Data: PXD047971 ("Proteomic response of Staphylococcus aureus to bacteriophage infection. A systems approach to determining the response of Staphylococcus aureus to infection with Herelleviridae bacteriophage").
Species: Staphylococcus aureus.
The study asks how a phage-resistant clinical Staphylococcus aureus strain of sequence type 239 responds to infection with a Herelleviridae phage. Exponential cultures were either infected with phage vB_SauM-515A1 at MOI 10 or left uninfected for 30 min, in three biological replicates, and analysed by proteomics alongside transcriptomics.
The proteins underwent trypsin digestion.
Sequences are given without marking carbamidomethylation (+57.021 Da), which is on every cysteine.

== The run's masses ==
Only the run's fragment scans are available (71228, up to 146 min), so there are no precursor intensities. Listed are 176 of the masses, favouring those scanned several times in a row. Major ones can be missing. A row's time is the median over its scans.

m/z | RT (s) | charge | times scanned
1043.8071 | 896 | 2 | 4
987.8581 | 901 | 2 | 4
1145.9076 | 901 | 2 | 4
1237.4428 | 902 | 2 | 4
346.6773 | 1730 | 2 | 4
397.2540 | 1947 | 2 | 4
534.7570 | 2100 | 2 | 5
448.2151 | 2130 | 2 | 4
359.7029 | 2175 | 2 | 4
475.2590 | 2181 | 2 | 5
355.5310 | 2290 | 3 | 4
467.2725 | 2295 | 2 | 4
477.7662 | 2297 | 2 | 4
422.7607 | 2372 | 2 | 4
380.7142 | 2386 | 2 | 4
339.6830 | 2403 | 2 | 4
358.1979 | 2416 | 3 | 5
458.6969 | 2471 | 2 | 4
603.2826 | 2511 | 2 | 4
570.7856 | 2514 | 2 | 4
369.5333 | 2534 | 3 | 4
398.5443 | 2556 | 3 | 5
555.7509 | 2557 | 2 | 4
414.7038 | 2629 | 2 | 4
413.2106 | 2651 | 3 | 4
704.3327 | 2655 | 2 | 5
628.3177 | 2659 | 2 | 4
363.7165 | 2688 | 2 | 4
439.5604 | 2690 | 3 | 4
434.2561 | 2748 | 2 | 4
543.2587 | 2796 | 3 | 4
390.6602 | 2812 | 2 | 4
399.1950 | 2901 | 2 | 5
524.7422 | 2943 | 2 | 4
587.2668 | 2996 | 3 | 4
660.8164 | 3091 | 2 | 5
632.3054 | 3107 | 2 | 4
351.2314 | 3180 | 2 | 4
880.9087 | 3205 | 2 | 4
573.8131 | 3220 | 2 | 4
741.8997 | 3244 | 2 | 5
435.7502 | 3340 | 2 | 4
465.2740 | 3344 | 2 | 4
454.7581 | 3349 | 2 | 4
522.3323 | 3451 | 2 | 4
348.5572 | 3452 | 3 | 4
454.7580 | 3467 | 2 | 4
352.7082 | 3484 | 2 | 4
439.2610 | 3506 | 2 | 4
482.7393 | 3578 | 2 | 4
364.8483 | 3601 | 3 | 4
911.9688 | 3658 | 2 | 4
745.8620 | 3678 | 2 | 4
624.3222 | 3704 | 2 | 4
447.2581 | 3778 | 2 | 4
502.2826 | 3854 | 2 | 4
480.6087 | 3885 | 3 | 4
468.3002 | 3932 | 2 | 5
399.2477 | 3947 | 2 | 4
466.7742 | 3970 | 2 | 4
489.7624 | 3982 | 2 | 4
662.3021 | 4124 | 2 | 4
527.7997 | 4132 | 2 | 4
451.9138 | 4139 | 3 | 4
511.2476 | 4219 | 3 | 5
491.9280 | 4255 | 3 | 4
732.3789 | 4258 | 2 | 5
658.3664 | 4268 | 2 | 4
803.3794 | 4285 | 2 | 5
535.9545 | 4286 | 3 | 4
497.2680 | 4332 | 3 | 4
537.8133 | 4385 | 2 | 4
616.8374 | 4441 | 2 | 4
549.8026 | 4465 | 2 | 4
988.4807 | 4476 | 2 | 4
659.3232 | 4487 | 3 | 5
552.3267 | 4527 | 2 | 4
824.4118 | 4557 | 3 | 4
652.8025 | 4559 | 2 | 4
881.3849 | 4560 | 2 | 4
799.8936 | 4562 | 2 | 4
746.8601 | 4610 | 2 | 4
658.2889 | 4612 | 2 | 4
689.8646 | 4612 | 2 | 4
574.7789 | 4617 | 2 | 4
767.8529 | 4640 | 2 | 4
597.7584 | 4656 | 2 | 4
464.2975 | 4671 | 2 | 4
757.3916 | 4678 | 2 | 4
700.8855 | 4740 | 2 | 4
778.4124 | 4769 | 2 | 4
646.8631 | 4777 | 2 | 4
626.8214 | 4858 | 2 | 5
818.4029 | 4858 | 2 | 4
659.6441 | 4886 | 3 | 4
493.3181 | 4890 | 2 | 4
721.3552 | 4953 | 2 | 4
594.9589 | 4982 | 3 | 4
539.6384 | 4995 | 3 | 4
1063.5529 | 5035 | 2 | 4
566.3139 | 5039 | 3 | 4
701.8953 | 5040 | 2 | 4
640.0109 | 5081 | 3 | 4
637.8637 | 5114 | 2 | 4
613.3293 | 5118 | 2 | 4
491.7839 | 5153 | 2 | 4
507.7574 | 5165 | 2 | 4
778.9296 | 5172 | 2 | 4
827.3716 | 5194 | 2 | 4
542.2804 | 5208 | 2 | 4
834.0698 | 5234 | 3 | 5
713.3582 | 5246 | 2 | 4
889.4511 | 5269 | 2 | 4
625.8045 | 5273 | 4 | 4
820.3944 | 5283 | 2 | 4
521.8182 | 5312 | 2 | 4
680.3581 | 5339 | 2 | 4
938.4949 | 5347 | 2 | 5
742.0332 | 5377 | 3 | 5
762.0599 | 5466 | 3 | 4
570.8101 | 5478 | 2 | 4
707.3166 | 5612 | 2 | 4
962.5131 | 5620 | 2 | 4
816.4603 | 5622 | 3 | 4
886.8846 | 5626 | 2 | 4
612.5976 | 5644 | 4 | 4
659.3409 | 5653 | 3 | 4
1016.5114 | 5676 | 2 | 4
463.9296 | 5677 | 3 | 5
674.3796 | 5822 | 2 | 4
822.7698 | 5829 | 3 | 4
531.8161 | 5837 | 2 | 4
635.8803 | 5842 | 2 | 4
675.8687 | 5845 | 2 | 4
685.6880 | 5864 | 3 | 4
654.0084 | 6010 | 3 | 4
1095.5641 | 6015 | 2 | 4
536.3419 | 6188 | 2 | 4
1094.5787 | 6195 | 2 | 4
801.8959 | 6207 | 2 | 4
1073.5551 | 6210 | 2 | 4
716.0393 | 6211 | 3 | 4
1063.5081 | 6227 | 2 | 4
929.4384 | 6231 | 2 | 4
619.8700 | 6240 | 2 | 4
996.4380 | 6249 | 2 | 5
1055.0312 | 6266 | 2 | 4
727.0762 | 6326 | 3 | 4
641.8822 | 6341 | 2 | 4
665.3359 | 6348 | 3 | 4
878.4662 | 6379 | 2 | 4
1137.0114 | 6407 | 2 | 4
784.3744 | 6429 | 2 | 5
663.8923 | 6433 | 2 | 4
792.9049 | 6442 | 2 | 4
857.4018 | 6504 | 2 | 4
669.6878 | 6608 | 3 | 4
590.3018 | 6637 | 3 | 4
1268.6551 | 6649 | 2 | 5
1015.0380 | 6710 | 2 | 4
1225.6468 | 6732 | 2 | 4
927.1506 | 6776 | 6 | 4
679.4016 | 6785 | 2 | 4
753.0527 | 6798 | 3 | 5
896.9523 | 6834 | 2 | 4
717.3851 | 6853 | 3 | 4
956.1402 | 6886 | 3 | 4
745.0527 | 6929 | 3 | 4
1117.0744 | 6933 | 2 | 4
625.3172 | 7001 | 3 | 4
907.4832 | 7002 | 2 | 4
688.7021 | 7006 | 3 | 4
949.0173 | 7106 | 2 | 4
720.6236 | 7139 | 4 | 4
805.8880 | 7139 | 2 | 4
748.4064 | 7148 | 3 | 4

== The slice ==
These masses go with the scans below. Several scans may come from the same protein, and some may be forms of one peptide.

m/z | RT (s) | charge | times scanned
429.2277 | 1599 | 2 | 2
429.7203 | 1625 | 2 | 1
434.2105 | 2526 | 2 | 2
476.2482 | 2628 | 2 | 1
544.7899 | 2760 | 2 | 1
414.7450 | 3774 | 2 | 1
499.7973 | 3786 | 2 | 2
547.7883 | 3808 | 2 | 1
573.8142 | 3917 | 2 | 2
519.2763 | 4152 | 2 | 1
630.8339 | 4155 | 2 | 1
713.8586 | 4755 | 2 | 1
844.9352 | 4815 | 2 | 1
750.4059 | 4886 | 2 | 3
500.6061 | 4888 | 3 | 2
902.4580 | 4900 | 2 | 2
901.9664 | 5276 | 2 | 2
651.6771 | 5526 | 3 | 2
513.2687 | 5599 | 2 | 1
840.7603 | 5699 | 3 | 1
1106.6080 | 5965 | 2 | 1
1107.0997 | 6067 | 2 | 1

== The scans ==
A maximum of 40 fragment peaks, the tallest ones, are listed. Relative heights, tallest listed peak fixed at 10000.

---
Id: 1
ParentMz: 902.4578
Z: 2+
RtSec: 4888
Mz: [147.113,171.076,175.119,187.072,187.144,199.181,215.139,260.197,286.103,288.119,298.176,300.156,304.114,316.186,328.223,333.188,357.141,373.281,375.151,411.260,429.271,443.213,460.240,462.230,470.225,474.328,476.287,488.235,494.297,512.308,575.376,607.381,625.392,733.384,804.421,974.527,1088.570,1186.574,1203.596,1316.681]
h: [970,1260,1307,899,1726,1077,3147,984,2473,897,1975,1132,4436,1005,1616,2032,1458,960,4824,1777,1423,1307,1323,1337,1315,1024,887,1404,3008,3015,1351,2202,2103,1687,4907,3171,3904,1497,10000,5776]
Peptide call: STDALLN[Deamidated]NAVATAVETGR
Certainty: high, 98%
Protein: Pyruvate kinase (pyk, Q99TG5)
Matched peaks:
175.119 y1 +R
333.188 y3 +TG
462.230 y4 +E
733.384 y7 +TAV
804.421 y8 +A
974.527 y10 +AV
1088.570 y11 +N
1203.596 y12 +N[Deamidated]
1316.681 y13 +L
304.114 b3 +STD
375.151 b4 +A
488.235 b5 +L
1186.574 y12-NH3
171.076 b2-H2O
286.103 b3-H2O
357.141 b4-H2O
470.225 b5-H2O
460.240 a5
187.072 internal DA
288.119 internal TDA
300.156 internal DAL

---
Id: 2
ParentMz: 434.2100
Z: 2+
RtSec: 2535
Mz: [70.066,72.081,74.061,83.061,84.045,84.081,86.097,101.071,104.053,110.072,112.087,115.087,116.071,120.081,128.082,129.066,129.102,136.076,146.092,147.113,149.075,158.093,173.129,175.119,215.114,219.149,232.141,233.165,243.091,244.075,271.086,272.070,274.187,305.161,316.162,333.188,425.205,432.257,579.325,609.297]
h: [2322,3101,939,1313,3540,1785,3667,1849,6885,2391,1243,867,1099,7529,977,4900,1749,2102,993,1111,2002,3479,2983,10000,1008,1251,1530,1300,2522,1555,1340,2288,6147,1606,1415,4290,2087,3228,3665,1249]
Peptide call: QCFVTGR
Certainty: high, 99%
Protein: Large ribosomal subunit protein bL28 (rpmB, P66152)
Matched peaks:
175.119 y1 +R
232.141 y2 +G
333.188 y3 +T
432.257 y4 +V
579.325 y5 +F
158.093 y1-NH3
215.114 y2-NH3
316.162 y3-NH3
271.086 b2-H2O
272.070 b2-NH3
101.071 a1
425.205 parent-H2O(2+)
72.081 imm V
74.061 imm T
84.045 imm Q-NH3
112.087 imm R-NH3
120.081 imm F

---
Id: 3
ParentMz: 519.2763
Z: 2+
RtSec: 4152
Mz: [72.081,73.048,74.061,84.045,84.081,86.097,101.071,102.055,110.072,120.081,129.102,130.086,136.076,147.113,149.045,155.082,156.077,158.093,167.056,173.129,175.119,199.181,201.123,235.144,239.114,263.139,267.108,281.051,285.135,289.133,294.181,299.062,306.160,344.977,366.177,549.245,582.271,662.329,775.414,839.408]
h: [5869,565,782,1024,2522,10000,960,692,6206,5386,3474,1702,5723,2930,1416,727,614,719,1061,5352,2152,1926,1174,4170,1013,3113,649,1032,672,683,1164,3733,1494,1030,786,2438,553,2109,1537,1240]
Peptide call: VYLIGGEMR
Certainty: high, 99%
Protein: Lactose phosphotransferase system repressor (lacR, P67743)
Matched peaks:
175.119 y1 +R
306.160 y2 +M
549.245 y5 +GGE
662.329 y6 +I
775.414 y7 +L
263.139 b2 +VY
158.093 y1-NH3
289.133 y2-NH3
235.144 a2
72.081 imm V
84.045 imm E-H2O
86.097 imm L/I
102.055 imm E
136.076 imm Y

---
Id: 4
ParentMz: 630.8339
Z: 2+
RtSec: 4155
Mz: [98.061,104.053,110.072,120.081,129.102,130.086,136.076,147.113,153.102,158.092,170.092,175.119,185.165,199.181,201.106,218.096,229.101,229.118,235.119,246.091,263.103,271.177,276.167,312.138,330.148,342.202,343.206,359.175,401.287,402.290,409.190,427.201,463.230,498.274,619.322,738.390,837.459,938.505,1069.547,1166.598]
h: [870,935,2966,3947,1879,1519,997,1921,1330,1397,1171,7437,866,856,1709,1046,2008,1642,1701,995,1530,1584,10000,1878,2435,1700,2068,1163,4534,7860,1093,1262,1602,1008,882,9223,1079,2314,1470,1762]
Peptide call: no peptide assigned

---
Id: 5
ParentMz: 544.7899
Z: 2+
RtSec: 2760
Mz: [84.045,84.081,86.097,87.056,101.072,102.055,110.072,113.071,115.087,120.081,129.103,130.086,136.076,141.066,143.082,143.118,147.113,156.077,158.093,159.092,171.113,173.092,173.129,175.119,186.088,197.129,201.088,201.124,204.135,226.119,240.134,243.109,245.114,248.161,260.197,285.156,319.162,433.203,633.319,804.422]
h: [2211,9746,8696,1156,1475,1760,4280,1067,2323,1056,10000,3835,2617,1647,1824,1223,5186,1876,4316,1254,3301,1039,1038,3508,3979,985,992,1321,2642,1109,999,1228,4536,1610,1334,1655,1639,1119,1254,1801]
Peptide call: LGANVTVNDGK with an M+1 precursor
Certainty: fairly high, 85%
Matched peaks:
147.113 y1 +K
204.135 y2 +G
319.162 y3 +D
433.203 y4 +N
633.319 y6 +TV
171.113 b2 +LG
129.103 y1-H2O
130.086 y1-NH3
143.118 a2
243.109 internal GAN
285.156 internal ANV
84.081 imm K-NH3
86.097 imm L/I
87.056 imm N

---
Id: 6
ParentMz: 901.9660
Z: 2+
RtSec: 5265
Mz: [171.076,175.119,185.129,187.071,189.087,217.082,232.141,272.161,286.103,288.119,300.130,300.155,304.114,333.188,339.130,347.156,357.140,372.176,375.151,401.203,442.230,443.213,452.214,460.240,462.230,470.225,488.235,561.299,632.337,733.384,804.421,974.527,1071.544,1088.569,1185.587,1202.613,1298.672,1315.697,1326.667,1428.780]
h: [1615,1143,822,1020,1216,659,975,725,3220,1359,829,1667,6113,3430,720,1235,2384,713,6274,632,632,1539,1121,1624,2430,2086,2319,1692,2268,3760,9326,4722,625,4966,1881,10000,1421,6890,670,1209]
Against scan 1, this peptide measures about 0.98 Da lighter. The peaks in common include scan 1's b5, y1, y3, y4, y7, y8, y10 and y11. Shifted by that mass: scan 1's y12 to 1202.613, y13 to 1315.697.
Peptide call: STDALLNNAVATAVETGR
Certainty: high, 99%
Protein: Pyruvate kinase (pyk, Q99TG5)
Matched peaks:
175.119 y1 +R
232.141 y2 +G
333.188 y3 +T
462.230 y4 +E
561.299 y5 +V
632.337 y6 +A
733.384 y7 +T
804.421 y8 +A
974.527 y10 +AV
1088.569 y11 +N
1202.613 y12 +N
1315.697 y13 +L
1428.780 y14 +L
189.087 b2 +ST
304.114 b3 +D
375.151 b4 +A
488.235 b5 +L
1071.544 y11-NH3
1185.587 y12-NH3
1298.672 y13-NH3
171.076 b2-H2O
286.103 b3-H2O
357.140 b4-H2O
470.225 b5-H2O
347.156 a4
460.240 a5
185.129 internal AL
187.071 internal DA
217.082 internal TD
272.161 internal VAT
288.119 internal TDA
300.130 internal NNA
300.155 internal DAL
401.203 internal TDAL

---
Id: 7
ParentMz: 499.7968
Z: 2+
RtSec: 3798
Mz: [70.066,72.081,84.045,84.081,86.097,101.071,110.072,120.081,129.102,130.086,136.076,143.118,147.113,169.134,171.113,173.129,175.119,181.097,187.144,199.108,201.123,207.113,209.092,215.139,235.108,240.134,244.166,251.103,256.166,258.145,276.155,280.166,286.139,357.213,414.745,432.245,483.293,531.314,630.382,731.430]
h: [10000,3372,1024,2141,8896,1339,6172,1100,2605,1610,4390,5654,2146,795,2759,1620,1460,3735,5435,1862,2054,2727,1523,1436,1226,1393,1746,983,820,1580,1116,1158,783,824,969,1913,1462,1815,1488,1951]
Peptide call: GIPTVVGVEK
Certainty: high, 99%
Protein: Pyruvate kinase (pyk, Q99TG5)
Matched peaks:
147.113 y1 +K
276.155 y2 +E
432.245 y4 +GV
531.314 y5 +V
630.382 y6 +V
731.430 y7 +T
414.745 y8(2+) +P
171.113 b2 +GI
129.102 y1-H2O
130.086 y1-NH3
258.145 y2-H2O
357.213 y3-H2O
143.118 a2
173.129 internal TV-CO
181.097 internal PT-H2O
199.108 internal PT
201.123 internal TV
256.166 internal VVG
286.139 internal GVE
70.066 imm P
72.081 imm V
84.045 imm E-H2O
84.081 imm K-NH3
86.097 imm L/I

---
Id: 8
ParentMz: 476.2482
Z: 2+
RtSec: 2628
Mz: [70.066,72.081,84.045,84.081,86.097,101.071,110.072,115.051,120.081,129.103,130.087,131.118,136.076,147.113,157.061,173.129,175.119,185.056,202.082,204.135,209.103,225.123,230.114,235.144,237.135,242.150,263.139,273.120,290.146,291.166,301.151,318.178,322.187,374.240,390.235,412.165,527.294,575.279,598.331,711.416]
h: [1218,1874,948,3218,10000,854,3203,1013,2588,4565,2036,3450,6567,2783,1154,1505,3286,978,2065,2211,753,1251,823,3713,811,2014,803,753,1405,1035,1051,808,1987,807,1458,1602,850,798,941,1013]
Peptide call: NSVFKGGDK
Certainty: low, 40%
Protein: Uncharacterized protein (FP483_14470, A0A517J0P1), if the peptide is right
Matched peaks:
147.113 y1 +K
202.082 b2 +NS
301.151 b3 +V
129.103 y1-H2O
130.087 y1-NH3
185.056 b2-NH3
72.081 imm V
84.081 imm K-NH3
120.081 imm F

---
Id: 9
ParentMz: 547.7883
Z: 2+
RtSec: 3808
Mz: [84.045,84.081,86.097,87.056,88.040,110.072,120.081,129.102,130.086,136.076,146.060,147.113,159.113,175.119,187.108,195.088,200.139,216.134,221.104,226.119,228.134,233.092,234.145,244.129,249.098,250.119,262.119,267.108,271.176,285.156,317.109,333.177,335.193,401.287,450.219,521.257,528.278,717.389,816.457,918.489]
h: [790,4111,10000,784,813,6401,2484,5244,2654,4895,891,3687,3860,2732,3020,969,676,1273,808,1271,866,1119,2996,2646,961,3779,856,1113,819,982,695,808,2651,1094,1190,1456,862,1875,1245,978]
Peptide call: not identified
A peptide near this m/z would explain some peaks: VSGVIEHGLNIADTSK (3+, m/z 547.29): y1 147.113, b2 187.108, y2 234.145, b3 244.129, y3 335.193, y4 450.219, y5 521.257, y9 918.489

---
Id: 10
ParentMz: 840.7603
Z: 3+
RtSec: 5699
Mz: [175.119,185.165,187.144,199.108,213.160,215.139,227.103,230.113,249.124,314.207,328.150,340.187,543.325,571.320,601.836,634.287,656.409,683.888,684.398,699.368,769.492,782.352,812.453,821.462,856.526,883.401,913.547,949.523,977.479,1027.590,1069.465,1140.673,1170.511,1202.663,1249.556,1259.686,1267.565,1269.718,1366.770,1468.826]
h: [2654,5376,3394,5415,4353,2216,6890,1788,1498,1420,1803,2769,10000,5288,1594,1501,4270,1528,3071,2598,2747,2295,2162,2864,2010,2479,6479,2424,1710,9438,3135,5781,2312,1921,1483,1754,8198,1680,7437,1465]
Peptide call: VSNGDLIIITAGVPTGETGTTNMMK
Certainty: fairly high, 90%
Protein: Pyruvate kinase (pyk, Q99TG5)
Matched peaks:
782.352 y7
883.401 y8 +T
1069.465 y10 +GE
1170.511 y11 +T
1267.565 y12 +P
634.287 y12(2+)
699.368 b7
812.453 b8 +I
1249.556 y12-H2O
Likely also present: VITPELNGSILPGITR (2+, m/z 840.49): y1 175.119, b2 213.160, b3 314.207, y5 543.325, y6 656.409, y7 769.492, y8 856.526, y9 913.547, y10 1027.590, y11 1140.673, y12 1269.718, y13 1366.770

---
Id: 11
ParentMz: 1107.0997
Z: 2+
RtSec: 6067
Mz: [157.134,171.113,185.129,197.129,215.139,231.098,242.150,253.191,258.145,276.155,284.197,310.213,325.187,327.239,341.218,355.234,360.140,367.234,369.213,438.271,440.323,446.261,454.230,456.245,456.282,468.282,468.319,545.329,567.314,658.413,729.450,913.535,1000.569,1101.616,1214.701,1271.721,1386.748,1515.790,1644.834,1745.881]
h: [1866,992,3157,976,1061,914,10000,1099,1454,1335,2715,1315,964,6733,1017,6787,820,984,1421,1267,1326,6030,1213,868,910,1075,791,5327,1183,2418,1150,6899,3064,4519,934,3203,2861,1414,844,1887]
Peptide call: ALGLITEEN[Deamidated]GITSPSAIVGLEK
Certainty: high, 99%
Protein: Pyruvate kinase (pyk, Q99TG5)
Matched peaks:
276.155 y2 +EK
446.261 y4 +GL
545.329 y5 +V
658.413 y6 +I
729.450 y7 +A
913.535 y9 +PS
1000.569 y10 +S
1101.616 y11 +T
1214.701 y12 +I
1271.721 y13 +G
1386.748 y14 +N[Deamidated]
1515.790 y15 +E
1644.834 y16 +E
1745.881 y17 +T
185.129 b2 +AL
242.150 b3 +G
355.234 b4 +L
468.319 b5 +I
258.145 y2-H2O
157.134 a2
327.239 a4
440.323 a5
171.113 internal LG
197.129 internal IT-H2O
215.139 internal IT
231.098 internal TE
284.197 internal LGL
341.218 internal AIVG
360.140 internal TEE
369.213 internal PSAI
468.282 internal PSAIV

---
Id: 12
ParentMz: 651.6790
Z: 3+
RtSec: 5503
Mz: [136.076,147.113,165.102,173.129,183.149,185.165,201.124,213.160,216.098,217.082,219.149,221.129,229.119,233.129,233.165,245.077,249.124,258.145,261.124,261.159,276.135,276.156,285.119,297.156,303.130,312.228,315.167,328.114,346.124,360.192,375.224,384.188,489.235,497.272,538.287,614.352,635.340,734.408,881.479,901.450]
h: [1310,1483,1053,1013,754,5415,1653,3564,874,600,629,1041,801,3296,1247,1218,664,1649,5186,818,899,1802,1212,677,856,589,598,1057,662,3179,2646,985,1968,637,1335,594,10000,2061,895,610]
Peptide call: VIVTNSIDETFVPYVEK
Certainty: high, 99%
Protein: Pyruvate kinase (pyk, Q99TG5)
Matched peaks:
147.113 y1 +K
276.156 y2 +E
375.224 y3 +V
538.287 y4 +Y
635.340 y5 +P
734.408 y6 +V
881.479 y7 +F
213.160 b2 +VI
312.228 b3 +V
614.352 b6 +TNS
258.145 y2-H2O
185.165 a2
173.129 internal VT-CO
201.124 internal VT
216.098 internal TN
217.082 internal DE-CO
221.129 internal TF-CO
229.119 internal ID
233.129 internal PY-CO
245.077 internal DE
249.124 internal TF
261.124 internal PY
285.119 internal TNS-H2O
297.156 internal VTN-H2O
303.130 internal TNS
315.167 internal VTN
328.114 internal DET-H2O
346.124 internal DET
360.192 internal VPY
489.235 internal PYVE
136.076 imm Y

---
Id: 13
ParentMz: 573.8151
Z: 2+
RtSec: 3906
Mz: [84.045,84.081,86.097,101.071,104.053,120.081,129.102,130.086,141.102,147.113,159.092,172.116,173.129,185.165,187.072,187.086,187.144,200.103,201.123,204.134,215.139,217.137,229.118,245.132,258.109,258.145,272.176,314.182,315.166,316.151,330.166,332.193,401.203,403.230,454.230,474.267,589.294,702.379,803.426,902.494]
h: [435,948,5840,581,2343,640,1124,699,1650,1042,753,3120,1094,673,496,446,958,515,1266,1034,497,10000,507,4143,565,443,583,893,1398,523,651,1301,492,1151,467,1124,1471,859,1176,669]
Peptide call: MLVTIDAAQGK
Certainty: high, 99%
Protein: Pyruvate kinase (pyk, Q99TG5)
Matched peaks:
147.113 y1 +K
204.134 y2 +G
332.193 y3 +Q
403.230 y4 +A
474.267 y5 +A
589.294 y6 +D
702.379 y7 +I
803.426 y8 +T
902.494 y9 +V
245.132 b2 +ML
129.102 y1-H2O
130.086 y1-NH3
314.182 y3-H2O
315.166 y3-NH3
217.137 a2
173.129 internal VT-CO
187.072 internal DA
187.144 internal TI-CO
200.103 internal AQ
201.123 internal VT
215.139 internal TI
229.118 internal ID
258.109 internal DAA
330.166 internal TID
401.203 internal TIDA
84.045 imm Q-NH3
84.081 imm K-NH3
86.097 imm L/I
101.071 imm Q
104.053 imm M

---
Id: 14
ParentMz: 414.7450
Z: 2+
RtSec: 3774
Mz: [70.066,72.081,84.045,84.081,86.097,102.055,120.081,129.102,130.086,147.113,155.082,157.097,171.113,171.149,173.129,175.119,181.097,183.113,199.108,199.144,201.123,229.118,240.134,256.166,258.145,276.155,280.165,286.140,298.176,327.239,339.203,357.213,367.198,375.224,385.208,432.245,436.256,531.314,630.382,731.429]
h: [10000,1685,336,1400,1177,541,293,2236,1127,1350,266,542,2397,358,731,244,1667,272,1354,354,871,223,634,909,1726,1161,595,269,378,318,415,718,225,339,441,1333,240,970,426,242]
Compared with scan 7, this peptide measures about 170.10 Da lighter. Recurring here: that scan's y1, y2, y4, y5, y6 and y7.
Peptide call: PTVVGVEK
Certainty: high, 99%
Protein: Pyruvate kinase (pyk, Q99TG5)
Matched peaks:
147.113 y1 +K
276.155 y2 +E
375.224 y3 +V
432.245 y4 +G
531.314 y5 +V
630.382 y6 +V
731.429 y7 +T
199.108 b2 +PT
298.176 b3 +V
129.102 y1-H2O
130.086 y1-NH3
258.145 y2-H2O
357.213 y3-H2O
181.097 b2-H2O
280.165 b3-H2O
436.256 b5-H2O
171.113 a2
157.097 internal VG
171.149 internal VV-CO
173.129 internal TV-CO
183.113 internal TV-H2O
199.144 internal VV
201.123 internal TV
229.118 internal VE
256.166 internal VVG
286.140 internal GVE
385.208 internal VGVE
70.066 imm P
72.081 imm V
84.045 imm E-H2O
84.081 imm K-NH3
102.055 imm E

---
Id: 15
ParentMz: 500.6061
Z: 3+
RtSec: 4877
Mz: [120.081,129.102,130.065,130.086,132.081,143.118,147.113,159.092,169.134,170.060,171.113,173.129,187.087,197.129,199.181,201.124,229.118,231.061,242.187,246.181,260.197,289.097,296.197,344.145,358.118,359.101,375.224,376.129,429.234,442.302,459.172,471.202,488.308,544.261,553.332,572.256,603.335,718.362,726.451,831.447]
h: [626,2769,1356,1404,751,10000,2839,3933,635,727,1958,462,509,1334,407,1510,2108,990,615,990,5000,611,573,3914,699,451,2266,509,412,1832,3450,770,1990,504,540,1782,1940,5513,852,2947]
Peptide call: QCSIVWGVQPVVK
Certainty: high, 99%
Protein: Pyruvate kinase (pyk, Q99TG5)
Matched peaks:
147.113 y1 +K
246.181 y2 +V
173.129 y3(2+) +V
442.302 y4 +P
726.451 y7 +GVQ
289.097 b2 +QC
376.129 b3 +S
129.102 y1-H2O
130.086 y1-NH3
553.332 y5-NH3
358.118 b3-H2O
359.101 b3-NH3
471.202 b4-H2O
296.197 internal PVV
159.092 imm W
Likely also present: GLIDDIDLK (2+, m/z 501.28): b2 171.113, y2 260.197, y3 375.224, y4 488.308, y5 603.335, y6 718.362, y7 831.447

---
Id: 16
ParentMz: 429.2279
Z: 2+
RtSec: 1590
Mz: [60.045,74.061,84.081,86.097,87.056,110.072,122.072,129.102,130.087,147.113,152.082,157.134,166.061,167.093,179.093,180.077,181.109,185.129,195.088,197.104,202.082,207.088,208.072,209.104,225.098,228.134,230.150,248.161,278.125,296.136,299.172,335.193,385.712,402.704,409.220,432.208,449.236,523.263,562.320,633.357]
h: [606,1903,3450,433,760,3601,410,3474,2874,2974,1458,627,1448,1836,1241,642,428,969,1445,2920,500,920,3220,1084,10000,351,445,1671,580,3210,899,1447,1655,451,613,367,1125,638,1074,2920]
Peptide call: SHALNSTK
Certainty: high, 99%
Protein: Large ribosomal subunit protein bL28 (rpmB, P66152)
Matched peaks:
147.113 y1 +K
248.161 y2 +T
335.193 y3 +S
449.236 y4 +N
562.320 y5 +L
633.357 y6 +A
385.712 y7(2+) +H
225.098 b2 +SH
296.136 b3 +A
409.220 b4 +L
523.263 b5 +N
129.102 y1-H2O
130.087 y1-NH3
230.150 y2-H2O
432.208 y4-NH3
207.088 b2-H2O
278.125 b3-H2O
60.045 a1
197.104 a2
157.134 internal AL-CO
181.109 internal HA-CO
185.129 internal AL
202.082 internal NS
209.104 internal HA
228.134 internal LN
299.172 internal ALN
74.061 imm T
84.081 imm K-NH3
86.097 imm L/I
87.056 imm N
110.072 imm H

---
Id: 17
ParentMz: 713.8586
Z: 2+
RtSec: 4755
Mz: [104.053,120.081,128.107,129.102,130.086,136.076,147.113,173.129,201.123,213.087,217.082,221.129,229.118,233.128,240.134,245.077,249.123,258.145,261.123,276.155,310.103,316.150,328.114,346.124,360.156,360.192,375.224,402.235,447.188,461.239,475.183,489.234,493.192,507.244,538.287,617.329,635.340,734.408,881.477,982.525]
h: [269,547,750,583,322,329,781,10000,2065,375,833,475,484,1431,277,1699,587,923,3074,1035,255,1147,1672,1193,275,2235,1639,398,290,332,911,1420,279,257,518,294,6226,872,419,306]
Compared with scan 12, this peptide measures about 526.31 Da lighter. Recurring here: scan 12's y1, y2, y3, y4, y5, y6 and y7.
Peptide call: SIDETFVPYVEK
Certainty: high, 99%
Protein: Pyruvate kinase (pyk, Q99TG5)
Matched peaks:
147.113 y1 +K
276.155 y2 +E
375.224 y3 +V
538.287 y4 +Y
635.340 y5 +P
734.408 y6 +V
881.477 y7 +F
982.525 y8 +T
201.123 b2 +SI
316.150 b3 +D
129.102 y1-H2O
130.086 y1-NH3
258.145 y2-H2O
617.329 y5-H2O
173.129 a2
217.082 internal DE-CO
221.129 internal TF-CO
229.118 internal ID
233.128 internal PY-CO
245.077 internal DE
249.123 internal TF
261.123 internal PY
328.114 internal DET-H2O
346.124 internal DET
360.192 internal VPY
489.234 internal PYVE
493.192 internal DETF
120.081 imm F
136.076 imm Y

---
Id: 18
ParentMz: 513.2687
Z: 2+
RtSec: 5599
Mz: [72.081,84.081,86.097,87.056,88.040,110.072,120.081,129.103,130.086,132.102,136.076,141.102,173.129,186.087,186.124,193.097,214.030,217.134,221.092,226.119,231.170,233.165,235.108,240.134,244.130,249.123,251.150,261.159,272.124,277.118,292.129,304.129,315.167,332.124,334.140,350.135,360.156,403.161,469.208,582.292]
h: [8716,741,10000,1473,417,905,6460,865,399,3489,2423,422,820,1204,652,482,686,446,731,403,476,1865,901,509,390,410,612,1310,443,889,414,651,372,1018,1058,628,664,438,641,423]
Peptide call: IFEGYANVL
Certainty: fairly high, 90%
Protein: Pyruvate kinase (pyk, Q99TG5)
Matched peaks:
132.102 y1 +L
231.170 y2 +V
261.159 b2 +IF
233.165 a2
186.087 internal AN
193.097 internal GY-CO
221.092 internal GY
235.108 internal YA
249.123 internal FE-CO
277.118 internal FE
292.129 internal GYA
332.124 internal EGY-H2O
334.140 internal FEG
350.135 internal EGY
72.081 imm V
86.097 imm L/I
87.056 imm N
120.081 imm F
136.076 imm Y

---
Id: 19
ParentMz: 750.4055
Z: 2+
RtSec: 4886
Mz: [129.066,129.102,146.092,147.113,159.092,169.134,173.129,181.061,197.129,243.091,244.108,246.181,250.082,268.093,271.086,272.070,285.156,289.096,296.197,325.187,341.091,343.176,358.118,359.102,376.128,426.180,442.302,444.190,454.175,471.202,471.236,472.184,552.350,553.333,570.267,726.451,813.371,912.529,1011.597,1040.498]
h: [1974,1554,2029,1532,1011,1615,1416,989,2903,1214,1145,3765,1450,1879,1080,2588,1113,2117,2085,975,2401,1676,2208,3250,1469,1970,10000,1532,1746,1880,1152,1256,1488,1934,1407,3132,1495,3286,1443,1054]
The same neutral mass as scan 15, at another charge and at about the same time. The peaks in common include that scan's b2, b3, y1, y2, y4 and y7.
Peptide call: QCSIVWGVQPVVK
Certainty: high, 99%
Protein: Pyruvate kinase (pyk, Q99TG5)
Matched peaks:
147.113 y1 +K
246.181 y2 +V
442.302 y4 +PV
726.451 y7 +GVQ
912.529 y8 +W
1011.597 y9 +V
289.096 b2 +QC
376.128 b3 +S
129.102 y1-H2O
553.333 y5-NH3
271.086 b2-H2O
272.070 b2-NH3
358.118 b3-H2O
359.102 b3-NH3
471.202 b4-H2O
472.184 b4-NH3
570.267 b5-H2O
813.371 b7-H2O
1040.498 b9-H2O
169.134 internal PV-CO
197.129 internal PV
244.108 internal WG
285.156 internal GVQ
296.197 internal PVV
325.187 internal VQP
343.176 internal VWG
471.236 internal WGVQ
159.092 imm W

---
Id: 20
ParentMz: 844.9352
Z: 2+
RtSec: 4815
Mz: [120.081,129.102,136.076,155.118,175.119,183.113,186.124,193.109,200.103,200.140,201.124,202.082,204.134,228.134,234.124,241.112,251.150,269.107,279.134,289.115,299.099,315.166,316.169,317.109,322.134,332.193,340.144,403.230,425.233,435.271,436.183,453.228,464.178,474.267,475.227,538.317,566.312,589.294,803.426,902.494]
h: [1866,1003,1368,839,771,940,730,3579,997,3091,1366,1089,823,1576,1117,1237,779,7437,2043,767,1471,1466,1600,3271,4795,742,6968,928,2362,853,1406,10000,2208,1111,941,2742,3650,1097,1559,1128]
Compared with scan 13, the neutral mass is about 542.24 Da heavier. The peaks in common include scan 13's y2, y3, y4, y5, y6, y8 and y9.
Peptide call: NISNNMLVTIDAAQGK
Certainty: high, 99%
Protein: Pyruvate kinase (pyk, Q99TG5)
Matched peaks:
204.134 y2 +GK
332.193 y3 +Q
403.230 y4 +A
474.267 y5 +A
589.294 y6 +D
803.426 y8 +TI
902.494 y9 +V
228.134 b2 +NI
315.166 b3 +S
129.102 y1-H2O
186.124 y2-H2O
200.140 a2

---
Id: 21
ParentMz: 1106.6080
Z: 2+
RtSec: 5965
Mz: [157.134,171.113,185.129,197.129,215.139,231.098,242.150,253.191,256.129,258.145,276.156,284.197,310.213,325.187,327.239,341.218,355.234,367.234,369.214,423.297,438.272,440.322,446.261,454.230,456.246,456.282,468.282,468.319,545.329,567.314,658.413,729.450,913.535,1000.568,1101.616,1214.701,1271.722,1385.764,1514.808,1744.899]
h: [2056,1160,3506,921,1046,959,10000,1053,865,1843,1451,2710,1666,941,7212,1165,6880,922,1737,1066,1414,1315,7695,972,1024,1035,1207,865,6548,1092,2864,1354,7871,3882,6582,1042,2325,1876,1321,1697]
Relative to scan 11, this peptide measures about 0.98 Da lighter. Shared peaks include scan 11's y5, y6, y7, y9, y10, y11, y12 and y13. Moved by the same mass: that scan's y14 to 1385.764, y15 to 1514.808, y17 to 1744.899.
Peptide call: ALGLITEENGITSPSAIVGLEK
Certainty: high, 99%
Protein: Pyruvate kinase (pyk, Q99TG5)
Matched peaks:
276.156 y2 +EK
446.261 y4 +GL
545.329 y5 +V
658.413 y6 +I
729.450 y7 +A
913.535 y9 +PS
1000.568 y10 +S
1101.616 y11 +T
1214.701 y12 +I
1271.722 y13 +G
1385.764 y14 +N
1514.808 y15 +E
1744.899 y17 +TE
185.129 b2 +AL
242.150 b3 +G
355.234 b4 +L
468.319 b5 +I
258.145 y2-H2O
157.134 a2
327.239 a4
440.322 a5
171.113 internal LG
197.129 internal IT-H2O
215.139 internal IT
231.098 internal TE
256.129 internal PSA
284.197 internal LGL
341.218 internal AIVG
369.214 internal PSAI
468.282 internal PSAIV

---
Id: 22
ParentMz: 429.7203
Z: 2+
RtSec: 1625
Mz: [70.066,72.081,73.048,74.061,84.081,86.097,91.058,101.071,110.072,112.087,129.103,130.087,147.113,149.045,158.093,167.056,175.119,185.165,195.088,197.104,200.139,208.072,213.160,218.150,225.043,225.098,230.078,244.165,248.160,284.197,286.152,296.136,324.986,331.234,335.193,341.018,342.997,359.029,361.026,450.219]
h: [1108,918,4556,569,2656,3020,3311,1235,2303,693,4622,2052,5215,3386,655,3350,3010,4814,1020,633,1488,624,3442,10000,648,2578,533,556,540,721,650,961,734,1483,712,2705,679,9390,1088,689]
Relative to scan 16, this peptide measures about 0.98 Da heavier. The peaks in common include that scan's b2, b3, y1, y2 and y3. Shifted by that mass: that scan's y4 to 450.219.
Peptide call: SHALN[Deamidated]STK
Certainty: high, 99%
Protein: Large ribosomal subunit protein bL28 (rpmB, P66152)
Matched peaks:
147.113 y1 +K
248.160 y2 +T
335.193 y3 +S
450.219 y4 +N[Deamidated]
225.098 b2 +SH
296.136 b3 +A
129.103 y1-H2O
130.087 y1-NH3
197.104 a2
74.061 imm T
84.081 imm K-NH3
86.097 imm L/I
110.072 imm H

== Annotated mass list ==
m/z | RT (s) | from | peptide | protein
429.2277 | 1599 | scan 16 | SHALNSTK | rpmB
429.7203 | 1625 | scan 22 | SHALN[Deamidated]STK | rpmB
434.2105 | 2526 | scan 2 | QCFVTGR | rpmB
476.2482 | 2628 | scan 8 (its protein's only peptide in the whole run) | NSVFKGGDK (only a guess) | Uncharacterized protein (A0A517J0P1), if the peptide is right (rests on one peptide)
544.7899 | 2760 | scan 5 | LGANVTVNDGK with an M+1 precursor | -
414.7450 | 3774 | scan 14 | PTVVGVEK | pyk
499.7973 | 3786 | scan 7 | GIPTVVGVEK | pyk
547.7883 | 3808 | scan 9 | not assigned | -
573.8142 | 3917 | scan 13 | MLVTIDAAQGK | pyk
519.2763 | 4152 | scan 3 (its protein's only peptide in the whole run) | VYLIGGEMR | lacR (rests on one peptide)
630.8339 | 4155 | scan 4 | not assigned | -
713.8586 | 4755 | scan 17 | SIDETFVPYVEK | pyk
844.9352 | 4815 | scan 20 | NISNNMLVTIDAAQGK | pyk
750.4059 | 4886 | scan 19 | QCSIVWGVQPVVK | pyk
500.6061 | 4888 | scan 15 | QCSIVWGVQPVVK | pyk
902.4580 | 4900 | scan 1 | STDALLN[Deamidated]NAVATAVETGR | pyk
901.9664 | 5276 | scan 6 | STDALLNNAVATAVETGR | pyk
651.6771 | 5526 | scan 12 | VIVTNSIDETFVPYVEK | pyk
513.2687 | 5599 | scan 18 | IFEGYANVL | pyk
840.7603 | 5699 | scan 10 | VSNGDLIIITAGVPTGETGTTNMMK | pyk
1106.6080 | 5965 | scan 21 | ALGLITEENGITSPSAIVGLEK | pyk
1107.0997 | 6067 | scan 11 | ALGLITEEN[Deamidated]GITSPSAIVGLEK | pyk

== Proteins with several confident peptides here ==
- Scans 1, 6, 7, 10, 11, 12, 13, 14, 15, 17, 18, 19, 20 and 21: 11 peptides of Pyruvate kinase (pyk, Q99TG5). These scans cover residues 409-421, 426-468, 509-557 and 561-585 of its 585 residues.
- Scans 2, 16 and 22: 2 peptides of Large ribosomal subunit protein bL28 (rpmB, P66152). These scans cover residues 4-10 and 19-26 of its 62 residues.